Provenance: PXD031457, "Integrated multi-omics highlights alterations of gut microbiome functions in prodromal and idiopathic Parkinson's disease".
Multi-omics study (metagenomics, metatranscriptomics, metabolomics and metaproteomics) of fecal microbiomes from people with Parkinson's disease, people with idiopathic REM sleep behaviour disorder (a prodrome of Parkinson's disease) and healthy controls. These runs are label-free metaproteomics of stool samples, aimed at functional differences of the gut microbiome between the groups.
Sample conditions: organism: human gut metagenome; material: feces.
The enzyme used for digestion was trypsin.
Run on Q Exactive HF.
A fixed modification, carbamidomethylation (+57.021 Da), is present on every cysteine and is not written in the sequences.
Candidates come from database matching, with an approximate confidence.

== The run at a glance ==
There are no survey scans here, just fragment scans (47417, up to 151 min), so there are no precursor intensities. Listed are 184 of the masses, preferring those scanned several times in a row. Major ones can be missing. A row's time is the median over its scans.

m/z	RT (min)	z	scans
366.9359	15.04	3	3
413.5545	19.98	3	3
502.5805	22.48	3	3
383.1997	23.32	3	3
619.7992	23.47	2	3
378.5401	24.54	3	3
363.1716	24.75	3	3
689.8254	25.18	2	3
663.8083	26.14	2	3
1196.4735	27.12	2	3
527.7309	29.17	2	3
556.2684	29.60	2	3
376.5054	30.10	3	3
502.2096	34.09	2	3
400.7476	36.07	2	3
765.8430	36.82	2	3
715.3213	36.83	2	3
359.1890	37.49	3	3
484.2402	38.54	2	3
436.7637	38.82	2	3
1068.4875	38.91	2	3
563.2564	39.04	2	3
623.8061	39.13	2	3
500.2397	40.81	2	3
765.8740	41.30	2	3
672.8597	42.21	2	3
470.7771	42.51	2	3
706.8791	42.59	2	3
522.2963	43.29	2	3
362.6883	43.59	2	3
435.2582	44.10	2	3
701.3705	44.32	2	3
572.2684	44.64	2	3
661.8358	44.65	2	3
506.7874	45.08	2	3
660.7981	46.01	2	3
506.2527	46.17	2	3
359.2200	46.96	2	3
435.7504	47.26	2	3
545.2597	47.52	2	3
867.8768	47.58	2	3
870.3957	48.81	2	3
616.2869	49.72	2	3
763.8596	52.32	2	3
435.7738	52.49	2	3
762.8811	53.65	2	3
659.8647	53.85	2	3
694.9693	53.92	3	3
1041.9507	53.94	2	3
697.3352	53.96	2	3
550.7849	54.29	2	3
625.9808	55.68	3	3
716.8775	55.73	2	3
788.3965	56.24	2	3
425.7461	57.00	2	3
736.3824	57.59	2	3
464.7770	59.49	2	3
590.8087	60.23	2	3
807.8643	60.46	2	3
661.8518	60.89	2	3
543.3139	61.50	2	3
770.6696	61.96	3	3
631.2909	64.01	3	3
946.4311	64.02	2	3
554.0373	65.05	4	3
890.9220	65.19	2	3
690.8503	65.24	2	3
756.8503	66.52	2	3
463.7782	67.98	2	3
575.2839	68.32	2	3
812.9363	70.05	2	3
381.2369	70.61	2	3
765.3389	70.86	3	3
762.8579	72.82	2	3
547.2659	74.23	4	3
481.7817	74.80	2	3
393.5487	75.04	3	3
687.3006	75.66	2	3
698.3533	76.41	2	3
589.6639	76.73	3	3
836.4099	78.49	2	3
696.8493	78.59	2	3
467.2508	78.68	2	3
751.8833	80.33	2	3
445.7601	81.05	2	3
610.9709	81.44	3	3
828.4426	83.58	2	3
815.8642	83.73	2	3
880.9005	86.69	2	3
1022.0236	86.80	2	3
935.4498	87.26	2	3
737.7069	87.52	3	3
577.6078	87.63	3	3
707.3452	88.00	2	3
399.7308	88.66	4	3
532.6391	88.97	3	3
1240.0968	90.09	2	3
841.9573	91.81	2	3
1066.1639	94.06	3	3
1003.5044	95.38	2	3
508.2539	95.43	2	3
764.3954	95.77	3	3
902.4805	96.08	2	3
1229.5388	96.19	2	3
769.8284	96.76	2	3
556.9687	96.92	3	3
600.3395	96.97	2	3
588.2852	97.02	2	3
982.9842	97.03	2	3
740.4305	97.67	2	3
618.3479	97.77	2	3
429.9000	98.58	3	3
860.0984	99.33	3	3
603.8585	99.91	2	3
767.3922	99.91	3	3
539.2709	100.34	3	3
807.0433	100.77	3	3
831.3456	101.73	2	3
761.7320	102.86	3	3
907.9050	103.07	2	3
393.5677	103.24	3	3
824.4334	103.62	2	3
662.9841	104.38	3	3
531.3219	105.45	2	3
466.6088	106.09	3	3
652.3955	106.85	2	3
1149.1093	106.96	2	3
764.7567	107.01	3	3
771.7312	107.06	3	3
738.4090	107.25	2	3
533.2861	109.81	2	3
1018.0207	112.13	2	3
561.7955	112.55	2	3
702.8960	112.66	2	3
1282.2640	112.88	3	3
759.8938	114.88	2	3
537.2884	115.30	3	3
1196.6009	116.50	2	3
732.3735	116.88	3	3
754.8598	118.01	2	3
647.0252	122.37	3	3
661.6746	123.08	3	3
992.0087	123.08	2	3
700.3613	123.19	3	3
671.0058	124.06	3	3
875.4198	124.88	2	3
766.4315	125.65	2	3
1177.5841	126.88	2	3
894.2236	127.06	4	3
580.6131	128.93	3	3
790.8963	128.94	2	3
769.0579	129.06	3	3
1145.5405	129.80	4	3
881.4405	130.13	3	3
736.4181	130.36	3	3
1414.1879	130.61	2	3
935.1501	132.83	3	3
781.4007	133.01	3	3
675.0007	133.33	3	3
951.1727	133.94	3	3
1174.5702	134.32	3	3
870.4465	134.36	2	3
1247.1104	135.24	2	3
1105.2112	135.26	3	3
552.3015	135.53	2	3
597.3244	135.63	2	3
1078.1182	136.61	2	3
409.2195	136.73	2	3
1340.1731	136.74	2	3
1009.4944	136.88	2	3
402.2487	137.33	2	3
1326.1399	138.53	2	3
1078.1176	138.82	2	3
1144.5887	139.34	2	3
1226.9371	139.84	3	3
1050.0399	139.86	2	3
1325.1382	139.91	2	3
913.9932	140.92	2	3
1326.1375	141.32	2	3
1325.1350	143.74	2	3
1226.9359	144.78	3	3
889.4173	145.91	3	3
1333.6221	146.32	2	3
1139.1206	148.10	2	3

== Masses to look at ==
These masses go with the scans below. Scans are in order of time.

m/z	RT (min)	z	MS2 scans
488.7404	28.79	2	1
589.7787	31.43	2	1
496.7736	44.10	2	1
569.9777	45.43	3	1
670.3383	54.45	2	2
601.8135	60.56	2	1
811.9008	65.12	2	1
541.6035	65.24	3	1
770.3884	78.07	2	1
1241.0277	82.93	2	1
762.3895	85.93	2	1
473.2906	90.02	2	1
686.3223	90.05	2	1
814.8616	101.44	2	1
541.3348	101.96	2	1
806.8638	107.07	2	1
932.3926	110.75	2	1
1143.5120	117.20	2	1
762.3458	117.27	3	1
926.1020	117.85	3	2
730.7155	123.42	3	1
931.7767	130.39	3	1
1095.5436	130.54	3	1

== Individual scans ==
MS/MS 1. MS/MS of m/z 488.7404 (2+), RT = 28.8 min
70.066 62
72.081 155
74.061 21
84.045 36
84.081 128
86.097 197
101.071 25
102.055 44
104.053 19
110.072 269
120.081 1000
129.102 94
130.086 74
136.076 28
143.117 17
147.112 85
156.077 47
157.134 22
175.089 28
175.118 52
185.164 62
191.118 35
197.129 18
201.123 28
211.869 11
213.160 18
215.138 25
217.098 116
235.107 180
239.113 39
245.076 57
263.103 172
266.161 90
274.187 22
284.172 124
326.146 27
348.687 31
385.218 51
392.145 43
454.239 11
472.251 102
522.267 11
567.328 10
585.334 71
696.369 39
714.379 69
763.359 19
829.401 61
ID: FDELSTHK - 99%
Annotation: 120.081 (imm F); 110.072 (imm H); 86.097 (imm L/I); 235.107 (a_2); 263.103 (b_2); 84.081 (imm K-NH3); 284.172 (y_2); 472.251 (y_4); 129.102 (y_1-H2O); 266.161 (y_2-H2O); 147.112 (y_1); 130.086 (y_1-NH3); 585.334 (y_5); 714.379 (y_6); 829.401 (y_7); 245.076 (internal DE); 385.218 (y_3); 102.055 (imm E); 392.145 (b_3); 239.113 (internal TH); 696.369 (y_6-H2O); 84.045 (imm E-H2O); 348.687 (y_6-H2O++); 201.123 (internal LS); 326.146 (internal STH); 74.061 (imm T); 454.239 (y_4-H2O); 567.328 (y_5-H2O)

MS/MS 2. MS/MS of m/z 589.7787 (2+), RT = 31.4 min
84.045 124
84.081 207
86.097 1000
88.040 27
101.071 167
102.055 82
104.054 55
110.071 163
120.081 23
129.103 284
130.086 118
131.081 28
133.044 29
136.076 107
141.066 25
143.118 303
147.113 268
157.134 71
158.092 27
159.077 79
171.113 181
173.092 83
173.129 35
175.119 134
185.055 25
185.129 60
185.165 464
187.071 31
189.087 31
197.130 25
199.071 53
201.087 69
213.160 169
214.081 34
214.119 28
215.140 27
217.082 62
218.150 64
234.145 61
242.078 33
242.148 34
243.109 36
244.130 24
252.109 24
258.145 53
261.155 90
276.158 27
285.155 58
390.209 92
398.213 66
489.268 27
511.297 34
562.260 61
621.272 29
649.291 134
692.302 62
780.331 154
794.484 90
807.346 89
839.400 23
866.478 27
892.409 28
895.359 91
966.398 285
ID: VIADMSGDNTR - 98%
Annotation: 86.097 (imm L/I); 185.165 (a_2); 966.398 (y_9); 213.160 (b_2); 780.331 (y_7); 175.119 (y_1); 649.291 (y_6); 390.209 (y_3); 895.359 (y_8); 159.077 (internal AD-CO); 157.134 (internal IA-CO); 562.260 (y_5); 185.129 (internal IA); 104.054 (imm M); 187.071 (internal AD); 88.040 (imm D); 158.092 (y_1-NH3)

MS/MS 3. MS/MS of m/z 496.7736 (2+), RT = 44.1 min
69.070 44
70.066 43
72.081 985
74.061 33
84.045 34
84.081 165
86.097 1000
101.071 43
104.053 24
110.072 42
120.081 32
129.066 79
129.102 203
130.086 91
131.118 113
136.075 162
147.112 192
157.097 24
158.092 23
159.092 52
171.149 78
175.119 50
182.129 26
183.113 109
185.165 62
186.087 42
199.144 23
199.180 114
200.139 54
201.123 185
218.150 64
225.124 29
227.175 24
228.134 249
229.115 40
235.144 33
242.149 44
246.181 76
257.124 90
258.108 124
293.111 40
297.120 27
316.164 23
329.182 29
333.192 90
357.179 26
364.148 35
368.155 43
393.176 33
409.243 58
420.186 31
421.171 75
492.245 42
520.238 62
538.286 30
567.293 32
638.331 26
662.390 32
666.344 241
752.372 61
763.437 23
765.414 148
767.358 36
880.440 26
ID: AGVVGAEYVK - 99%
Annotation: 72.081 (imm V); 228.134 (b_3); 666.344 (y_6); 129.102 (y_1-H2O); 147.112 (y_1); 84.081 (imm K-NH3); 136.075 (imm Y); 765.414 (y_7); 258.108 (internal GAE); 130.086 (y_1-NH3); 129.066 (b_2); 246.181 (y_2); 421.171 (internal GAEY); 409.243 (y_3); 200.139 (a_3); 101.071 (a_2); 364.148 (internal AEY); 84.045 (imm E-H2O); 538.286 (y_4); 357.179 (internal VGAE)

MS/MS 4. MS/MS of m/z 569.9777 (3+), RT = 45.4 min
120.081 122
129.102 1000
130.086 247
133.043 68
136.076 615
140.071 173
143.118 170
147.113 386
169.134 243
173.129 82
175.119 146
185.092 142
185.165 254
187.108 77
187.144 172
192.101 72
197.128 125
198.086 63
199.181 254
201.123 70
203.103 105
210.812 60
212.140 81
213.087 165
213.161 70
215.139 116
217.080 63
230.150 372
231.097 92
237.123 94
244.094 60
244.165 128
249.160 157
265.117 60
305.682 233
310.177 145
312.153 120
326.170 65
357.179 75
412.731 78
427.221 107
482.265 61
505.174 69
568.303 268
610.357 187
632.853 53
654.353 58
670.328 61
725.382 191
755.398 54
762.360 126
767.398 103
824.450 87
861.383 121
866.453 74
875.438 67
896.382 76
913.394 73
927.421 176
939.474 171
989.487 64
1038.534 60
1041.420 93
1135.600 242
ID: ETITKPVDVDSK(+14.02)YAK - 80%; or another sequence or form - 20%
Annotation: 129.102 (y_1-H2O); 136.076 (imm Y); 147.113 (y_1); 568.303 (y_10++); 130.086 (y_1-NH3); 1135.600 (y_10); 305.682 (y_5++); 725.382 (y_6); 610.357 (y_5); 939.474 (y_8); 213.087 (b_2-H2O); 312.153 (internal PVD); 427.221 (b_4-H2O); 203.103 (a_2); 231.097 (b_2); 824.450 (y_7); 412.731 (y_7++); 201.123 (y_2-NH3); 326.170 (b_3-H2O)

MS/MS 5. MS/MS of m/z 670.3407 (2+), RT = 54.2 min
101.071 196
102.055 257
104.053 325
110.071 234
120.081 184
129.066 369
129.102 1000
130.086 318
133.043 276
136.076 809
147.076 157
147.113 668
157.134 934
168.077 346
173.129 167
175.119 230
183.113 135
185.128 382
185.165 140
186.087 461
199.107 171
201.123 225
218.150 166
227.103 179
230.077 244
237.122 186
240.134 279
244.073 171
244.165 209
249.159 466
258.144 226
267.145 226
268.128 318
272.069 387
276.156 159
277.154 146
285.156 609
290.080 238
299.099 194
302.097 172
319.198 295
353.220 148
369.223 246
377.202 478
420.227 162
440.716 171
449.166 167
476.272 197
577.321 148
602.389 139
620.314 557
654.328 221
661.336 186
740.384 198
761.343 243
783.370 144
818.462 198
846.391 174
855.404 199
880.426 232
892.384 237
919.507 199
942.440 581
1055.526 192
ID: QGVISDYTVTEK - 99%
Annotation: 129.102 (y_1-H2O); 136.076 (imm Y); 147.113 (y_1); 285.156 (b_3); 942.440 (y_8); 377.202 (y_3); 186.087 (b_2); 168.077 (b_2-H2O); 130.086 (y_1-NH3); 268.128 (b_3-NH3); 102.055 (imm E); 267.145 (b_3-H2O); 258.144 (y_2-H2O); 855.404 (y_7); 740.384 (y_6); 476.272 (y_4); 101.071 (a_1); 1055.526 (y_9); 661.336 (precursor-H2O++); 846.391 (b_8-H2O); 276.156 (y_2); 577.321 (y_5)
Likely also present: ECMTSEGLITAK (2+), giving 218.150 (y_2); 290.080 (b_2); 319.198 (y_3); 602.389 (y_6); 818.462 (y_8); 919.507 (y_9)

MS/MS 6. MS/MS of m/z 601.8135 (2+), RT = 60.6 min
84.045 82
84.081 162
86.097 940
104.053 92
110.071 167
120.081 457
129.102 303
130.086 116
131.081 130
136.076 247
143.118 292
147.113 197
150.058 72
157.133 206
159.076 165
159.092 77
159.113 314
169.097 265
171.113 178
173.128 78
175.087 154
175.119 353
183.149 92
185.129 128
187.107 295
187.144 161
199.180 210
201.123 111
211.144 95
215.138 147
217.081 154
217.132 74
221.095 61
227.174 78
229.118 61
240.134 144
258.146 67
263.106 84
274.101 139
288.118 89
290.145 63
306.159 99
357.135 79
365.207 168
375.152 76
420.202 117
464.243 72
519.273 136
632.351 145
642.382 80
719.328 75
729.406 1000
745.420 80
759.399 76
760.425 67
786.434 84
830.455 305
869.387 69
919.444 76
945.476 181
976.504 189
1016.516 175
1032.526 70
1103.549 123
ID: none found

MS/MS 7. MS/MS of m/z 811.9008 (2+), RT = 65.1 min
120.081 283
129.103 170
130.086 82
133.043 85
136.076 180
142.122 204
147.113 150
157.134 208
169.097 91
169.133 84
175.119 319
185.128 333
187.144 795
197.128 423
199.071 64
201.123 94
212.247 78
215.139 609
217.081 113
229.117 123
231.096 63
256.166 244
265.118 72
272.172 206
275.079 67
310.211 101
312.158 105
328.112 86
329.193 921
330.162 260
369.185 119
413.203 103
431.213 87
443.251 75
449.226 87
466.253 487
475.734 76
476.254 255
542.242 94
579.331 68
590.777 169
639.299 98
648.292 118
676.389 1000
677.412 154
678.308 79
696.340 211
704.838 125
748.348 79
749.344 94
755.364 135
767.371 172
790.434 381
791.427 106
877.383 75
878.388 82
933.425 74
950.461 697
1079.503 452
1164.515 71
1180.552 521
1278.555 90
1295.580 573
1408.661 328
ID: ITLDTECNPLHGPR - 99%
Annotation: 676.389 (y_6); 329.193 (y_3); 187.144 (a_2); 950.461 (y_8); 215.139 (b_2); 1295.580 (y_11); 1180.552 (y_10); 466.253 (y_4); 1079.503 (y_9); 197.128 (b_2-H2O); 790.434 (y_7); 1408.661 (y_12); 175.119 (y_1); 272.172 (y_2); 590.777 (y_10++); 755.364 (y_13++); 704.838 (y_12++); 229.117 (internal LD); 648.292 (y_11++); 217.081 (internal DT); 310.211 (b_3-H2O); 639.299 (b_11-NH3++); 201.123 (internal LD-CO); 1278.555 (y_11-NH3); 449.226 (y_4-NH3); 431.213 (internal TLDT); 133.043 (imm C(cam)); 475.734 (y_8++); 443.251 (b_4); 579.331 (y_5); 275.079 (internal CN); 199.071 (internal DT-H2O); 231.096 (internal TE)

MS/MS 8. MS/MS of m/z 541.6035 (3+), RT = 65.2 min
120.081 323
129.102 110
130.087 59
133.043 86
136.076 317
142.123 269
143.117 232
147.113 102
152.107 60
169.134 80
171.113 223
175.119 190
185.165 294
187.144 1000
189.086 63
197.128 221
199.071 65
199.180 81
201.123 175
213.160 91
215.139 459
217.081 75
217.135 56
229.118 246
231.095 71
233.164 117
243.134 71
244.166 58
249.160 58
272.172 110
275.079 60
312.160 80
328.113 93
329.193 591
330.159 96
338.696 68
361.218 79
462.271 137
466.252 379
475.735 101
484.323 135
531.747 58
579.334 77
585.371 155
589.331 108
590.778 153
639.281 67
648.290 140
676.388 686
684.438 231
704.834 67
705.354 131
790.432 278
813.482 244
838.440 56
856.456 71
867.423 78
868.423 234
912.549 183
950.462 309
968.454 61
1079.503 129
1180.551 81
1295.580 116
Same neutral mass as scan 7, in a different charge state and at about the same time. Shared peaks include that scan's y_8, y_8++, y_9, y_10, y_10++, y_11, y_11++ and y_12++.
ID: ITLDTECNPLHGPR - 99%
Annotation: 187.144 (a_2); 676.388 (y_6); 329.193 (y_3); 215.139 (b_2); 466.252 (y_4); 950.462 (y_8); 790.432 (y_7); 229.118 (internal LD); 197.128 (b_2-H2O); 175.119 (y_1); 201.123 (internal LD-CO); 590.778 (y_10++); 648.290 (y_11++); 1079.503 (y_9); 1295.580 (y_11); 272.172 (y_2); 475.735 (y_8++); 133.043 (imm C(cam)); 1180.551 (y_10); 579.334 (y_5); 217.081 (internal DT); 231.095 (internal TE); 338.696 (y_6++); 639.281 (y_11-H2O++); 704.834 (y_12++); 199.071 (internal DT-H2O); 189.086 (internal DT-CO); 275.079 (internal CN); 531.747 (y_9-NH3++)

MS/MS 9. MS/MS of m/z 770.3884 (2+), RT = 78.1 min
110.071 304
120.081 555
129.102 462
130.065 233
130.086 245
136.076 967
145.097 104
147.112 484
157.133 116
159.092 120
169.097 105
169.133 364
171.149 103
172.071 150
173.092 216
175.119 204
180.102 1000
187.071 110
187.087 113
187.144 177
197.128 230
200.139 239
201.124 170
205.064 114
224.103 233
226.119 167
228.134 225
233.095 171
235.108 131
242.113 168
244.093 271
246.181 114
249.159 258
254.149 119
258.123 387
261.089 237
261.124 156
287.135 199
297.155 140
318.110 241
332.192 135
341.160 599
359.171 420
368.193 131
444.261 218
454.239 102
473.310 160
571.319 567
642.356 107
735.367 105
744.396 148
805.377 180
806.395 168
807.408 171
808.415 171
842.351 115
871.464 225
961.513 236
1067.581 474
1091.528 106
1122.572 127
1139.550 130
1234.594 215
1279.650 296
ID: IM(+15.99)GGGFGGCTINLVK - 90%
Annotation: 120.081 (imm F); 147.112 (y_1); 129.102 (y_1-H2O); 1279.650 (y_13); 130.086 (y_1-NH3); 961.513 (y_9); 197.128 (b_2-CH4SO); 473.310 (y_4); 261.124 (b_2); 368.193 (b_5-CH4SO); 254.149 (b_3-CH4SO); 246.181 (y_2)
Likely also present: AWTIPVGATAPQAAGK (2+), giving 258.123 (b_2); 359.171 (b_3); 571.319 (y_6); 642.356 (y_7); 871.464 (y_10); 1067.581 (y_12)

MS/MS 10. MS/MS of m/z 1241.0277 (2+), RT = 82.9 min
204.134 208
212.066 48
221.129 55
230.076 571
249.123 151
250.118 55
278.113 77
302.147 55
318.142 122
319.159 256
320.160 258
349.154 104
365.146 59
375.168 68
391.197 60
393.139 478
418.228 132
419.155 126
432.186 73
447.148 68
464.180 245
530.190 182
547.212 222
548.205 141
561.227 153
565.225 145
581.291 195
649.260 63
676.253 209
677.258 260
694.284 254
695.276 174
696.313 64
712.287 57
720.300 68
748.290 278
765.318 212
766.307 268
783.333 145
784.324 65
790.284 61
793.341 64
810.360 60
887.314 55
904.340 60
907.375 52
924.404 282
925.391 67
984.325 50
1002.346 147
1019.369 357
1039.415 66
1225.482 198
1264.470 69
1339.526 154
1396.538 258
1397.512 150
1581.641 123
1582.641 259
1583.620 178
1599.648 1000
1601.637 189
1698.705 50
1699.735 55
ID: DNYATFAVPYNGEDNNDYVDGK - 99%
Annotation: 1599.648 (y_14); 230.076 (b_2); 393.139 (b_3); 924.404 (y_8); 766.307 (b_7-NH3); 1582.641 (y_14-NH3); 320.160 (internal ATF); 319.159 (y_3); 694.284 (b_6-H2O); 464.180 (b_4); 547.212 (b_5-H2O); 765.318 (b_7-H2O); 676.253 (internal PYNGED); 204.134 (y_2); 1225.482 (y_11); 581.291 (y_5); 695.276 (b_6-NH3); 1339.526 (y_12); 561.227 (internal PYNGE); 249.123 (internal TF); 783.333 (b_7); 565.225 (b_5); 548.205 (b_5-NH3); 418.228 (y_4); 1581.641 (y_14-H2O); 278.113 (internal NY); 432.186 (internal PYNG); 447.148 (b_4-NH3); 1039.415 (y_9); 696.313 (y_6); 793.341 (y_7-NH3); 391.197 (internal ATFA); 810.360 (y_7); 365.146 (a_3); 712.287 (b_6); 302.147 (internal ATF-H2O); 250.118 (internal NY-CO); 221.129 (internal TF-CO); 907.375 (y_8-NH3); 1698.705 (y_15); 212.066 (b_2-H2O)

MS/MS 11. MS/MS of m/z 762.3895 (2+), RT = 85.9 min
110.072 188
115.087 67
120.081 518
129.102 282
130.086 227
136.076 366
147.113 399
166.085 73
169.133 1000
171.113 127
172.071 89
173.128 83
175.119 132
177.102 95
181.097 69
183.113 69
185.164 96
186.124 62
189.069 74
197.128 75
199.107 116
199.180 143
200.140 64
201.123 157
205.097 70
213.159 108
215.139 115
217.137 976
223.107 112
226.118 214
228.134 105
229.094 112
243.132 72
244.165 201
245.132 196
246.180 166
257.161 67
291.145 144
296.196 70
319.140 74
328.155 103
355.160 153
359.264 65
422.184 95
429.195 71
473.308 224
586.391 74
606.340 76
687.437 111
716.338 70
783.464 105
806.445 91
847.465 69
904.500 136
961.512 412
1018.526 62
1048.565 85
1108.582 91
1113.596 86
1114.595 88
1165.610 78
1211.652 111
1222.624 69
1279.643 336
Relative to scan 9, the neutral mass is about 16.00 Da lighter. Recurring here: that scan's y_1, y_2, y_4, y_9 and y_13. Moved by the same mass: that scan's b_2 to 245.132.
ID: IMGGGFGGCTINLVK - 99%
Annotation: 217.137 (a_2); 120.081 (imm F); 961.512 (y_9); 147.113 (y_1); 1279.643 (y_13); 129.102 (y_1-H2O); 130.086 (y_1-NH3); 473.308 (y_4); 245.132 (b_2); 246.180 (y_2); 215.139 (internal TI); 687.437 (y_6); 213.159 (internal LV); 228.134 (internal IN); 185.164 (internal LV-CO); 177.102 (internal GF-CO); 1108.582 (y_10); 172.071 (internal GGG); 1165.610 (y_11); 197.128 (internal TI-H2O); 189.069 (internal MG); 319.140 (internal GGGF); 586.391 (y_5); 205.097 (internal GF); 847.465 (y_7); 1222.624 (y_12); 359.264 (y_3); 200.140 (internal IN-CO)

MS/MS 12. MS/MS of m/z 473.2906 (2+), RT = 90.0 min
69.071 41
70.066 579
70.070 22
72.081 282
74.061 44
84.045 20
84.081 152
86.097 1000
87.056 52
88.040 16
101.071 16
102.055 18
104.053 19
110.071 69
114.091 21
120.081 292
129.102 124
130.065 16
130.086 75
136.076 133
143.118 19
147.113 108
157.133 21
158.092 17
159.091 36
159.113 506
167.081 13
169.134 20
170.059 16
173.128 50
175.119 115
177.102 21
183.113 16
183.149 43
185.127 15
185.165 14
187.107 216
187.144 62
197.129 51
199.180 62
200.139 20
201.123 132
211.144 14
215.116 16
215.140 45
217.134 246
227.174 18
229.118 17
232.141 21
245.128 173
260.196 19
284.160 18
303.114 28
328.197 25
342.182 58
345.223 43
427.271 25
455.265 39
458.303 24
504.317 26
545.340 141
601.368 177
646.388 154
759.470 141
ID: SVLTSILGR - 99%
Annotation: 86.097 (imm L/I); 159.113 (a_2); 72.081 (imm V); 187.107 (b_2); 646.388 (y_6); 545.340 (y_5); 759.470 (y_7); 201.123 (internal SI); 175.119 (y_1); 199.180 (internal IL-CO); 187.144 (internal LT-CO); 197.129 (internal LT-H2O); 173.128 (internal SI-CO); 215.140 (internal LT); 74.061 (imm T); 345.223 (y_3); 328.197 (y_3-NH3); 458.303 (y_4); 232.141 (y_2); 227.174 (internal IL); 158.092 (y_1-NH3); 183.113 (internal SI-H2O); 215.116 (y_2-NH3)

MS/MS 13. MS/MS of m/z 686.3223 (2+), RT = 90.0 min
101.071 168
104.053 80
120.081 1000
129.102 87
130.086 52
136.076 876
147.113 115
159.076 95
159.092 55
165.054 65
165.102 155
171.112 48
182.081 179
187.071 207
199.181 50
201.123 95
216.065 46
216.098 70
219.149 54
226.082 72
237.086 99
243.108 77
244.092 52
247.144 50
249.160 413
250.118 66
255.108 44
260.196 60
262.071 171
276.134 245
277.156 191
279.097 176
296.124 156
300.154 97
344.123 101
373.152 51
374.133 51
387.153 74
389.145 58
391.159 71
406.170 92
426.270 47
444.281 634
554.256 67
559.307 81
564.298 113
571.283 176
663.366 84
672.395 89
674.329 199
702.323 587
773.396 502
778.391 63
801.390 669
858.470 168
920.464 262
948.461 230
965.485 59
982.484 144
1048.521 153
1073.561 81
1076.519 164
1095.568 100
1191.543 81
ID: DRDIAMVFQNY - 99%
Annotation: 120.081 (imm F); 136.076 (imm Y); 801.390 (b_7); 702.323 (b_6); 773.396 (a_7); 920.464 (a_8); 276.134 (internal FQ); 948.461 (b_8); 674.329 (a_6); 182.081 (y_1); 571.283 (b_5); 279.097 (y_2-NH3); 101.071 (imm Q); 1076.519 (b_9); 296.124 (y_2); 1048.521 (a_9); 300.154 (internal DIA); 406.170 (y_3-H2O); 104.053 (imm M); 243.108 (internal QN); 554.256 (b_5-NH3); 219.149 (internal VF-CO); 247.144 (internal VF); 255.108 (b_2-NH3)

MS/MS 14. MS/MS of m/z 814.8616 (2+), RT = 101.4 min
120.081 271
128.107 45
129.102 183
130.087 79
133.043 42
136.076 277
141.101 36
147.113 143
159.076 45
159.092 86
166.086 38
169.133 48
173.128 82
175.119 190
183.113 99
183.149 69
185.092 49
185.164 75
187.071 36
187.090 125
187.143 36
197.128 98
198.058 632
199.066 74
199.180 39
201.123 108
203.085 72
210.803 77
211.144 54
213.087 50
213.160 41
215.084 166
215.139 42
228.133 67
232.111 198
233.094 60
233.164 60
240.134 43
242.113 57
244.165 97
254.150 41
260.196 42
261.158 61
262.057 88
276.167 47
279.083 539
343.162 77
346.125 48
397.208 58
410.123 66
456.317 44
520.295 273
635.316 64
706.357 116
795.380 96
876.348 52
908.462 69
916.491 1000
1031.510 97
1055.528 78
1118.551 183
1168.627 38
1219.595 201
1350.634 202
ID: MM(+15.99)MTSDPIADMLTR - 75%; or M(+15.99)MMTSDPIADMLTR - 25%
Same sequence; the site is what is uncertain.
Annotation (first sequence): 916.491 (y_8); 279.083 (b_2); 520.295 (y_4); 1350.634 (y_12); 1219.595 (y_11); 175.119 (y_1); 1118.551 (y_10); 215.084 (b_2-CH4SO); 706.357 (y_6); 1031.510 (y_9); 410.123 (b_3); 635.316 (y_5); 397.208 (internal DPIA); 346.125 (b_3-CH4SO); 276.167 (y_2)

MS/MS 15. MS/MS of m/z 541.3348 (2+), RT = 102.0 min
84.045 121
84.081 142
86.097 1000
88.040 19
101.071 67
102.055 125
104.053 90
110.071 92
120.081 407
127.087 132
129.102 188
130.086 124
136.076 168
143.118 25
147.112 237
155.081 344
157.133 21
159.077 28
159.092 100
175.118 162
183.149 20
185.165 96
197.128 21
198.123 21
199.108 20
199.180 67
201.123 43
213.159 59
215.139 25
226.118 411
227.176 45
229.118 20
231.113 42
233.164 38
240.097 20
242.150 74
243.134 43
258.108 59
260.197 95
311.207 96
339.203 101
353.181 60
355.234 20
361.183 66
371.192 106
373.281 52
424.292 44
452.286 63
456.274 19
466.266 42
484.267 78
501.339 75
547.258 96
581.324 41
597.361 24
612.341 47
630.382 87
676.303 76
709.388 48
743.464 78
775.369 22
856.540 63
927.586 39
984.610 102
ID: PGALLEQLLK - 99%
Annotation: 86.097 (imm L/I); 226.118 (b_3); 155.081 (b_2); 147.112 (y_1); 129.102 (y_1-H2O); 84.081 (imm K-NH3); 127.087 (a_2); 102.055 (imm E); 130.086 (y_1-NH3); 84.045 (imm E-H2O); 371.192 (internal LEQ); 984.610 (y_9); 339.203 (b_4); 311.207 (a_4); 260.197 (y_2); 630.382 (y_5); 743.464 (y_6); 501.339 (y_4); 242.150 (internal QL); 101.071 (imm Q); 199.180 (internal LL-CO); 856.540 (y_7); 452.286 (b_5); 353.181 (internal LEQ-H2O); 258.108 (internal EQ); 373.281 (y_3); 709.388 (b_7); 227.176 (internal LL); 424.292 (a_5); 243.134 (internal LE); 581.324 (b_6); 927.586 (y_8); 215.139 (internal LE-CO); 198.123 (a_3); 240.097 (internal EQ-H2O); 355.234 (internal QLL)

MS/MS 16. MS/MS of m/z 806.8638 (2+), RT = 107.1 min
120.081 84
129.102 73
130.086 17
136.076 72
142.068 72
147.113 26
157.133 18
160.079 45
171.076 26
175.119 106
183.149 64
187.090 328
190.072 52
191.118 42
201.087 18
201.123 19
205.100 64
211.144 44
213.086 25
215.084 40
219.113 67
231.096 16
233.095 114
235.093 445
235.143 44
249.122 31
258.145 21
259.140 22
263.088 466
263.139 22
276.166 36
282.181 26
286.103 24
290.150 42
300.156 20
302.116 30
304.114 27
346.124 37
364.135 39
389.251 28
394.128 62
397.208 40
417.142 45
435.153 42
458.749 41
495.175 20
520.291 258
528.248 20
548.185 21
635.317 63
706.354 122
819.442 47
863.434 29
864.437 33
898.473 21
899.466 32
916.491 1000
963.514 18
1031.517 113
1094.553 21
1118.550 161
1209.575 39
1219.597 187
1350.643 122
ID: MMMTSDPIADMLTR - 99%
Annotation: 916.491 (y_8); 263.088 (b_2); 235.093 (a_2); 520.291 (y_4); 1219.597 (y_11); 1118.550 (y_10); 706.354 (y_6); 1350.643 (y_12); 233.095 (internal MT); 1031.517 (y_9); 175.119 (y_1); 205.100 (internal MT-CO); 183.149 (internal PI-CO); 635.317 (y_5); 394.128 (b_3); 819.442 (y_7); 211.144 (internal PI); 435.153 (internal MTSD); 458.749 (y_8++); 397.208 (internal DPIA); 215.084 (internal MT-H2O); 364.135 (internal MMT); 346.124 (internal MMT-H2O); 276.166 (y_2); 899.466 (y_8-NH3); 389.251 (y_3); 304.114 (internal TSD); 282.181 (internal PIA); 213.086 (internal DP); 286.103 (internal TSD-H2O); 259.140 (y_2-NH3); 898.473 (y_8-H2O); 528.248 (internal PIADM); 495.175 (b_4); 300.156 (internal IAD)

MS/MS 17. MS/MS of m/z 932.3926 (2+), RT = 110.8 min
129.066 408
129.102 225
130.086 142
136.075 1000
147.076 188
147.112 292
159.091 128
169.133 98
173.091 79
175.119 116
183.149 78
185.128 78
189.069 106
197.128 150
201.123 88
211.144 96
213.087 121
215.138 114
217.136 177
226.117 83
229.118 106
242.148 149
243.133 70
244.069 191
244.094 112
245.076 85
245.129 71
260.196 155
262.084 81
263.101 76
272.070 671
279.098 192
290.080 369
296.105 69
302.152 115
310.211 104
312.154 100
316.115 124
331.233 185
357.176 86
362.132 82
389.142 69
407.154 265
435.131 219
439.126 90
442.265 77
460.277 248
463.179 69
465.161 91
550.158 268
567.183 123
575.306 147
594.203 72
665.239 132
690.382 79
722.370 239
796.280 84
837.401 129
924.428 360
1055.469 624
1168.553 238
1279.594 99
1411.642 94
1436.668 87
ID: ECYDQIMSDFDEALK - 99%
Annotation: 136.075 (imm Y); 272.070 (b_2-H2O); 1055.469 (y_9); 290.080 (b_2); 924.428 (y_8); 147.112 (y_1); 550.158 (b_4-H2O); 407.154 (internal YDQ); 460.277 (y_4); 722.370 (y_6); 1168.553 (y_10); 129.102 (y_1-H2O); 435.131 (b_3-H2O); 279.098 (internal YD); 331.233 (y_3); 217.136 (internal IM-CO); 260.196 (y_2); 242.148 (internal QI); 575.306 (y_5); 130.086 (y_1-NH3); 837.401 (y_7); 316.115 (internal DEA); 567.183 (internal CYDQ); 244.094 (internal DQ); 1279.594 (y_11-NH3); 1411.642 (y_12); 465.161 (internal SDFD); 439.126 (internal CYD); 357.176 (internal DQI); 245.076 (internal DE); 262.084 (a_2); 185.128 (internal AL); 442.265 (y_4-H2O); 263.101 (internal DF); 245.129 (internal IM); 463.179 (internal FDEA)

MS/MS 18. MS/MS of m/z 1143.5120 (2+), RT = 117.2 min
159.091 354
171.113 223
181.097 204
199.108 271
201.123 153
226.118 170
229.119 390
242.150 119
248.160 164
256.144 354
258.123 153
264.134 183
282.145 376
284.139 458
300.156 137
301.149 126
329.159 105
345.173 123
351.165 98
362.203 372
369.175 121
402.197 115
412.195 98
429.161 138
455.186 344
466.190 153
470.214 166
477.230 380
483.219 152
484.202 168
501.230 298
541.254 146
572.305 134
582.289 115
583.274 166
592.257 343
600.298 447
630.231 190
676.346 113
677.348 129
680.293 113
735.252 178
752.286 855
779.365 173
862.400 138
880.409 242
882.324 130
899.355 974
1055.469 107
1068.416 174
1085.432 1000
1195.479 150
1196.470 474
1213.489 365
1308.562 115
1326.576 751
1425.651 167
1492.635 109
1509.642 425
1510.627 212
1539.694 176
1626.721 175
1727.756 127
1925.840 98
ID: LDMPTTSNVLQWFCDDNTK at M+1 - 99%
Annotation: 1085.432 (y_8); 899.355 (y_7); 752.286 (y_6); 1326.576 (y_10); 1196.470 (y_9-NH3); 600.298 (internal PTTSNV); 229.119 (b_2); 477.230 (y_4); 282.145 (internal PTT-H2O); 362.203 (y_3); 1213.489 (y_9); 159.091 (imm W); 592.257 (y_5); 501.230 (internal PTTSN); 199.108 (internal PT); 171.113 (internal PT-CO); 181.097 (internal PT-H2O); 1539.694 (y_12); 1626.721 (y_13); 1068.416 (y_8-NH3); 1425.651 (y_11); 248.160 (y_2); 201.123 (a_2); 1195.479 (y_9-H2O); 300.156 (internal PTT); 882.324 (y_7-NH3); 1727.756 (y_14); 301.149 (internal SNV); 345.173 (y_3-NH3); 242.150 (internal LQ); 1308.562 (y_10-H2O); 402.197 (internal TSNV)

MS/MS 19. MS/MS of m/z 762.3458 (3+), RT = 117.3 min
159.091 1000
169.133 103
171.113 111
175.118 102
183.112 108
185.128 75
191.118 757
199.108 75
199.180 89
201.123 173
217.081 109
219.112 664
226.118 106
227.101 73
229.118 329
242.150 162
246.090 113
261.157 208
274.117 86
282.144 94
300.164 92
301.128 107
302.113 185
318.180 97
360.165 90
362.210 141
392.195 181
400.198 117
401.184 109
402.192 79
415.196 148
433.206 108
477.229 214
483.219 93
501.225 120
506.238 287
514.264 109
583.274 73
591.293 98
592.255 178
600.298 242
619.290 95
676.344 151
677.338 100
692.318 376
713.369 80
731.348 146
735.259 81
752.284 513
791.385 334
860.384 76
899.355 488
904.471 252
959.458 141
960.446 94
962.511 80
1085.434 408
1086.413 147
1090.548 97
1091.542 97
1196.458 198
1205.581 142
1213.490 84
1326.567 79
ID: LDMPTTSNVLQWFCDDNTK - 99%
Annotation: 159.091 (imm W); 752.284 (y_6); 899.355 (y_7); 1085.434 (y_8); 229.118 (b_2); 600.298 (internal PTTSNV); 477.229 (y_4); 1196.458 (y_9-NH3); 592.255 (y_5); 201.123 (a_2); 959.458 (b_9); 362.210 (y_3); 360.165 (b_3); 1213.490 (y_9); 735.259 (y_6-NH3); 1326.567 (y_10); 860.384 (b_8)

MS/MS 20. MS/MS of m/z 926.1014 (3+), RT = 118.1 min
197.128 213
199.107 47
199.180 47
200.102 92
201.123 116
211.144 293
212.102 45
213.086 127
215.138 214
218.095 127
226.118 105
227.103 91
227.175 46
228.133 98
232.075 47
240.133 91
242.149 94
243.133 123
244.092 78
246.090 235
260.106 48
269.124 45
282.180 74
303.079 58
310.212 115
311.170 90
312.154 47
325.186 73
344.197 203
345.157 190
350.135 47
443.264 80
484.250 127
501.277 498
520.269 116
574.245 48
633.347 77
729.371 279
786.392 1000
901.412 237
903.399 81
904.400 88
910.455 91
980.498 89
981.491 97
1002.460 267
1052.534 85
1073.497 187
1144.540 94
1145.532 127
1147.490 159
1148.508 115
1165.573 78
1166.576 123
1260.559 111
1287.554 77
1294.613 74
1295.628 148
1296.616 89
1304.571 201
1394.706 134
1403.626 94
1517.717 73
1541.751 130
ID: NMVTGAAQMDGAIIVCAATDGPMPQTR - 50%; or NMVTGAAQMDGAILVCAATDGPMPQTR - 50%
These differ only by I and L, which have the same mass.
Annotation (first sequence): 786.392 (y_7); 501.277 (y_4); 729.371 (y_6); 1002.460 (y_9); 901.412 (y_8); 246.090 (b_2); 1304.571 (y_12); 345.157 (b_3); 1073.497 (y_10); 1147.490 (b_12); 484.250 (y_4-NH3); 218.095 (a_2); 201.123 (internal VT); 1260.559 (b_13); 226.118 (internal PQ); 1144.540 (y_11); 242.149 (internal GAI); 1403.626 (y_13); 200.102 (internal AQ); 904.400 (b_9); 244.092 (internal DGA); 1287.554 (y_12-NH3); 260.106 (internal QM); 199.180 (internal II-CO); 232.075 (internal CA); 227.175 (internal II)

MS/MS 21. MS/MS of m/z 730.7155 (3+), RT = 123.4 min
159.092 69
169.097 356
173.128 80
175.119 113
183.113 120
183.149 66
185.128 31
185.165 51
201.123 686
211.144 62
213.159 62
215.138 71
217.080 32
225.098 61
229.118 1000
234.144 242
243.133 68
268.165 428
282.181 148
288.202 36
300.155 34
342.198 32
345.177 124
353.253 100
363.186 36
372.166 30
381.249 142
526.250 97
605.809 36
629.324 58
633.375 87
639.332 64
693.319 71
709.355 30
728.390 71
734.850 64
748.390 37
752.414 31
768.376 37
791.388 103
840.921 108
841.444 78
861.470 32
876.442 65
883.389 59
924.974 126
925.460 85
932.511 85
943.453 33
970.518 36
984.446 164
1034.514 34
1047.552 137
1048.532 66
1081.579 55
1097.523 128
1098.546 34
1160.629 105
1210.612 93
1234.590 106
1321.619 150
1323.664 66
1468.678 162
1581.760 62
ID: VELPAVIFSHLTDELYESK - 99%
Annotation: 229.118 (b_2); 201.123 (a_2); 268.165 (internal PAV); 169.097 (internal PA); 234.144 (y_2); 984.446 (y_8); 1468.678 (y_12); 1321.619 (y_11); 282.181 (internal LPA); 381.249 (internal LPAV); 1097.523 (y_9); 924.974 (y_16++); 345.177 (y_3-H2O); 840.921 (y_14++); 1234.590 (y_10); 791.388 (y_13++); 526.250 (y_4); 215.138 (internal LT); 243.133 (internal EL); 183.149 (internal LP-CO); 876.442 (y_15++); 734.850 (y_12++); 639.332 (y_5); 213.159 (internal VI); 211.144 (internal LP); 1581.760 (y_13); 225.098 (internal SH); 883.389 (y_7); 185.165 (internal VI-CO); 768.376 (y_6); 363.186 (y_3); 342.198 (b_3); 217.080 (internal TD); 372.166 (internal FSH)

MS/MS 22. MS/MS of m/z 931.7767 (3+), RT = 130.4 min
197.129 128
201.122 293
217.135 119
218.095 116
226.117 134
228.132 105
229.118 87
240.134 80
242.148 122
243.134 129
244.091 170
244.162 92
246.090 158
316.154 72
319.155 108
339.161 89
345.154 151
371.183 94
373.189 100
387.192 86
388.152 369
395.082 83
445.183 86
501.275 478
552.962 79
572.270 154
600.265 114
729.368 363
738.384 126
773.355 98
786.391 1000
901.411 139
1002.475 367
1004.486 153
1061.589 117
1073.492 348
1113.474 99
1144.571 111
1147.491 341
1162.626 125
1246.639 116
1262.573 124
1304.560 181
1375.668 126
ID: NMVTGAAQM(+15.99)DGAIIVCAATDGPMPQTR at M+1 - 45%; or NMVTGAAQM(+15.99)DGAILVCAATDGPMPQTR at M+1 - 45%
These differ only by I and L, which have the same mass.
Annotation (first sequence): 786.391 (y_7); 501.275 (y_4); 1002.475 (y_9); 729.368 (y_6); 1073.492 (y_10); 201.122 (internal VT); 1304.560 (y_12); 244.091 (internal DGA); 246.090 (b_2); 345.154 (b_3); 901.411 (y_8); 226.117 (internal PQ); 242.148 (internal GAI); 218.095 (a_2); 373.189 (internal IVC); 773.355 (b_8); 387.192 (y_3-NH3)

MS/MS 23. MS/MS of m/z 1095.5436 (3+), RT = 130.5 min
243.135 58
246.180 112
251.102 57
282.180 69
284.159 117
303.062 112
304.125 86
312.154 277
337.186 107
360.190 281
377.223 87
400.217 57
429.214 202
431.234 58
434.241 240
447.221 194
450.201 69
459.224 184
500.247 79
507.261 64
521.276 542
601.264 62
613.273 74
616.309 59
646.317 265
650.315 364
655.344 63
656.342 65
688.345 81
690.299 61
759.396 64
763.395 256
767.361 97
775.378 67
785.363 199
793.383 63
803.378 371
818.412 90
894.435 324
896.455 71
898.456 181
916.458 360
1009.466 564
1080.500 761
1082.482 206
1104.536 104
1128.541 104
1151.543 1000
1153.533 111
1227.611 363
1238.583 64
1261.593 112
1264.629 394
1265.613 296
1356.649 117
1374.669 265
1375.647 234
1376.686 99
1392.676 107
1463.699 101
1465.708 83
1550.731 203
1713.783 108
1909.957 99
ID: LALTSSDDLPDVFPVYSAQLAADMIESGMVK at M+1 - 99%
Annotation: 1151.543 (y_11); 1080.500 (y_10); 1009.466 (y_9); 521.276 (y_5); 1264.629 (y_12); 803.378 (b_8); 650.315 (y_6); 1227.611 (b_12); 916.458 (b_9); 894.435 (y_8); 360.190 (y_3-NH3); 312.154 (internal PDV); 1374.669 (b_13); 646.317 (internal PVYSAQ); 763.395 (y_7); 434.241 (y_4); 1375.647 (y_13-NH3); 1550.731 (y_15); 785.363 (b_8-H2O); 447.221 (internal PVYS); 459.224 (internal PDVF); 898.456 (b_9-H2O); 1356.649 (b_13-H2O); 246.180 (y_2); 1392.676 (y_13); 1128.541 (b_11); 1463.699 (y_14); 1909.957 (y_18); 767.361 (y_15-NH3++); 377.223 (y_3); 688.345 (b_7); 775.378 (a_8); 656.342 (internal PDVFPV isotope); 507.261 (internal FPVY); 655.344 (internal PDVFPV); 243.135 (internal IE); 251.102 (internal YS); 400.217 (internal SAQL)

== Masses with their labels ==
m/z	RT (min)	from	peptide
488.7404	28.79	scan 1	FDELSTHK
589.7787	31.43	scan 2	VIADMSGDNTR
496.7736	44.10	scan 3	AGVVGAEYVK
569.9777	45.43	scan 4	ETITKPVDVDSK(+14.02)YAK (uncertain)
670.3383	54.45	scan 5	QGVISDYTVTEK
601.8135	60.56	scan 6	unlabelled
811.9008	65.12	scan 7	ITLDTECNPLHGPR
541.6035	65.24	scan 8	ITLDTECNPLHGPR
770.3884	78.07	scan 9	IM(+15.99)GGGFGGCTINLVK
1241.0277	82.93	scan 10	DNYATFAVPYNGEDNNDYVDGK
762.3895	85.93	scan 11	IMGGGFGGCTINLVK
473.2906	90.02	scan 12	SVLTSILGR
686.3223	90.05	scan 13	DRDIAMVFQNY
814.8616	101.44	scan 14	MM(+15.99)MTSDPIADMLTR (site uncertain)
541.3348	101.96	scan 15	PGALLEQLLK
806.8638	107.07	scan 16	MMMTSDPIADMLTR
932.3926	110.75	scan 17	ECYDQIMSDFDEALK
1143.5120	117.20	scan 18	LDMPTTSNVLQWFCDDNTK at M+1
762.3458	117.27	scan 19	LDMPTTSNVLQWFCDDNTK
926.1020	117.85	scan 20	NMVTGAAQMDGAIIVCAATDGPMPQTR (I or L uncertain)
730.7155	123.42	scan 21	VELPAVIFSHLTDELYESK
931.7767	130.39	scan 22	NMVTGAAQM(+15.99)DGAIIVCAATDGPMPQTR at M+1 (I or L uncertain)
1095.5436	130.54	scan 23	LALTSSDDLPDVFPVYSAQLAADMIESGMVK at M+1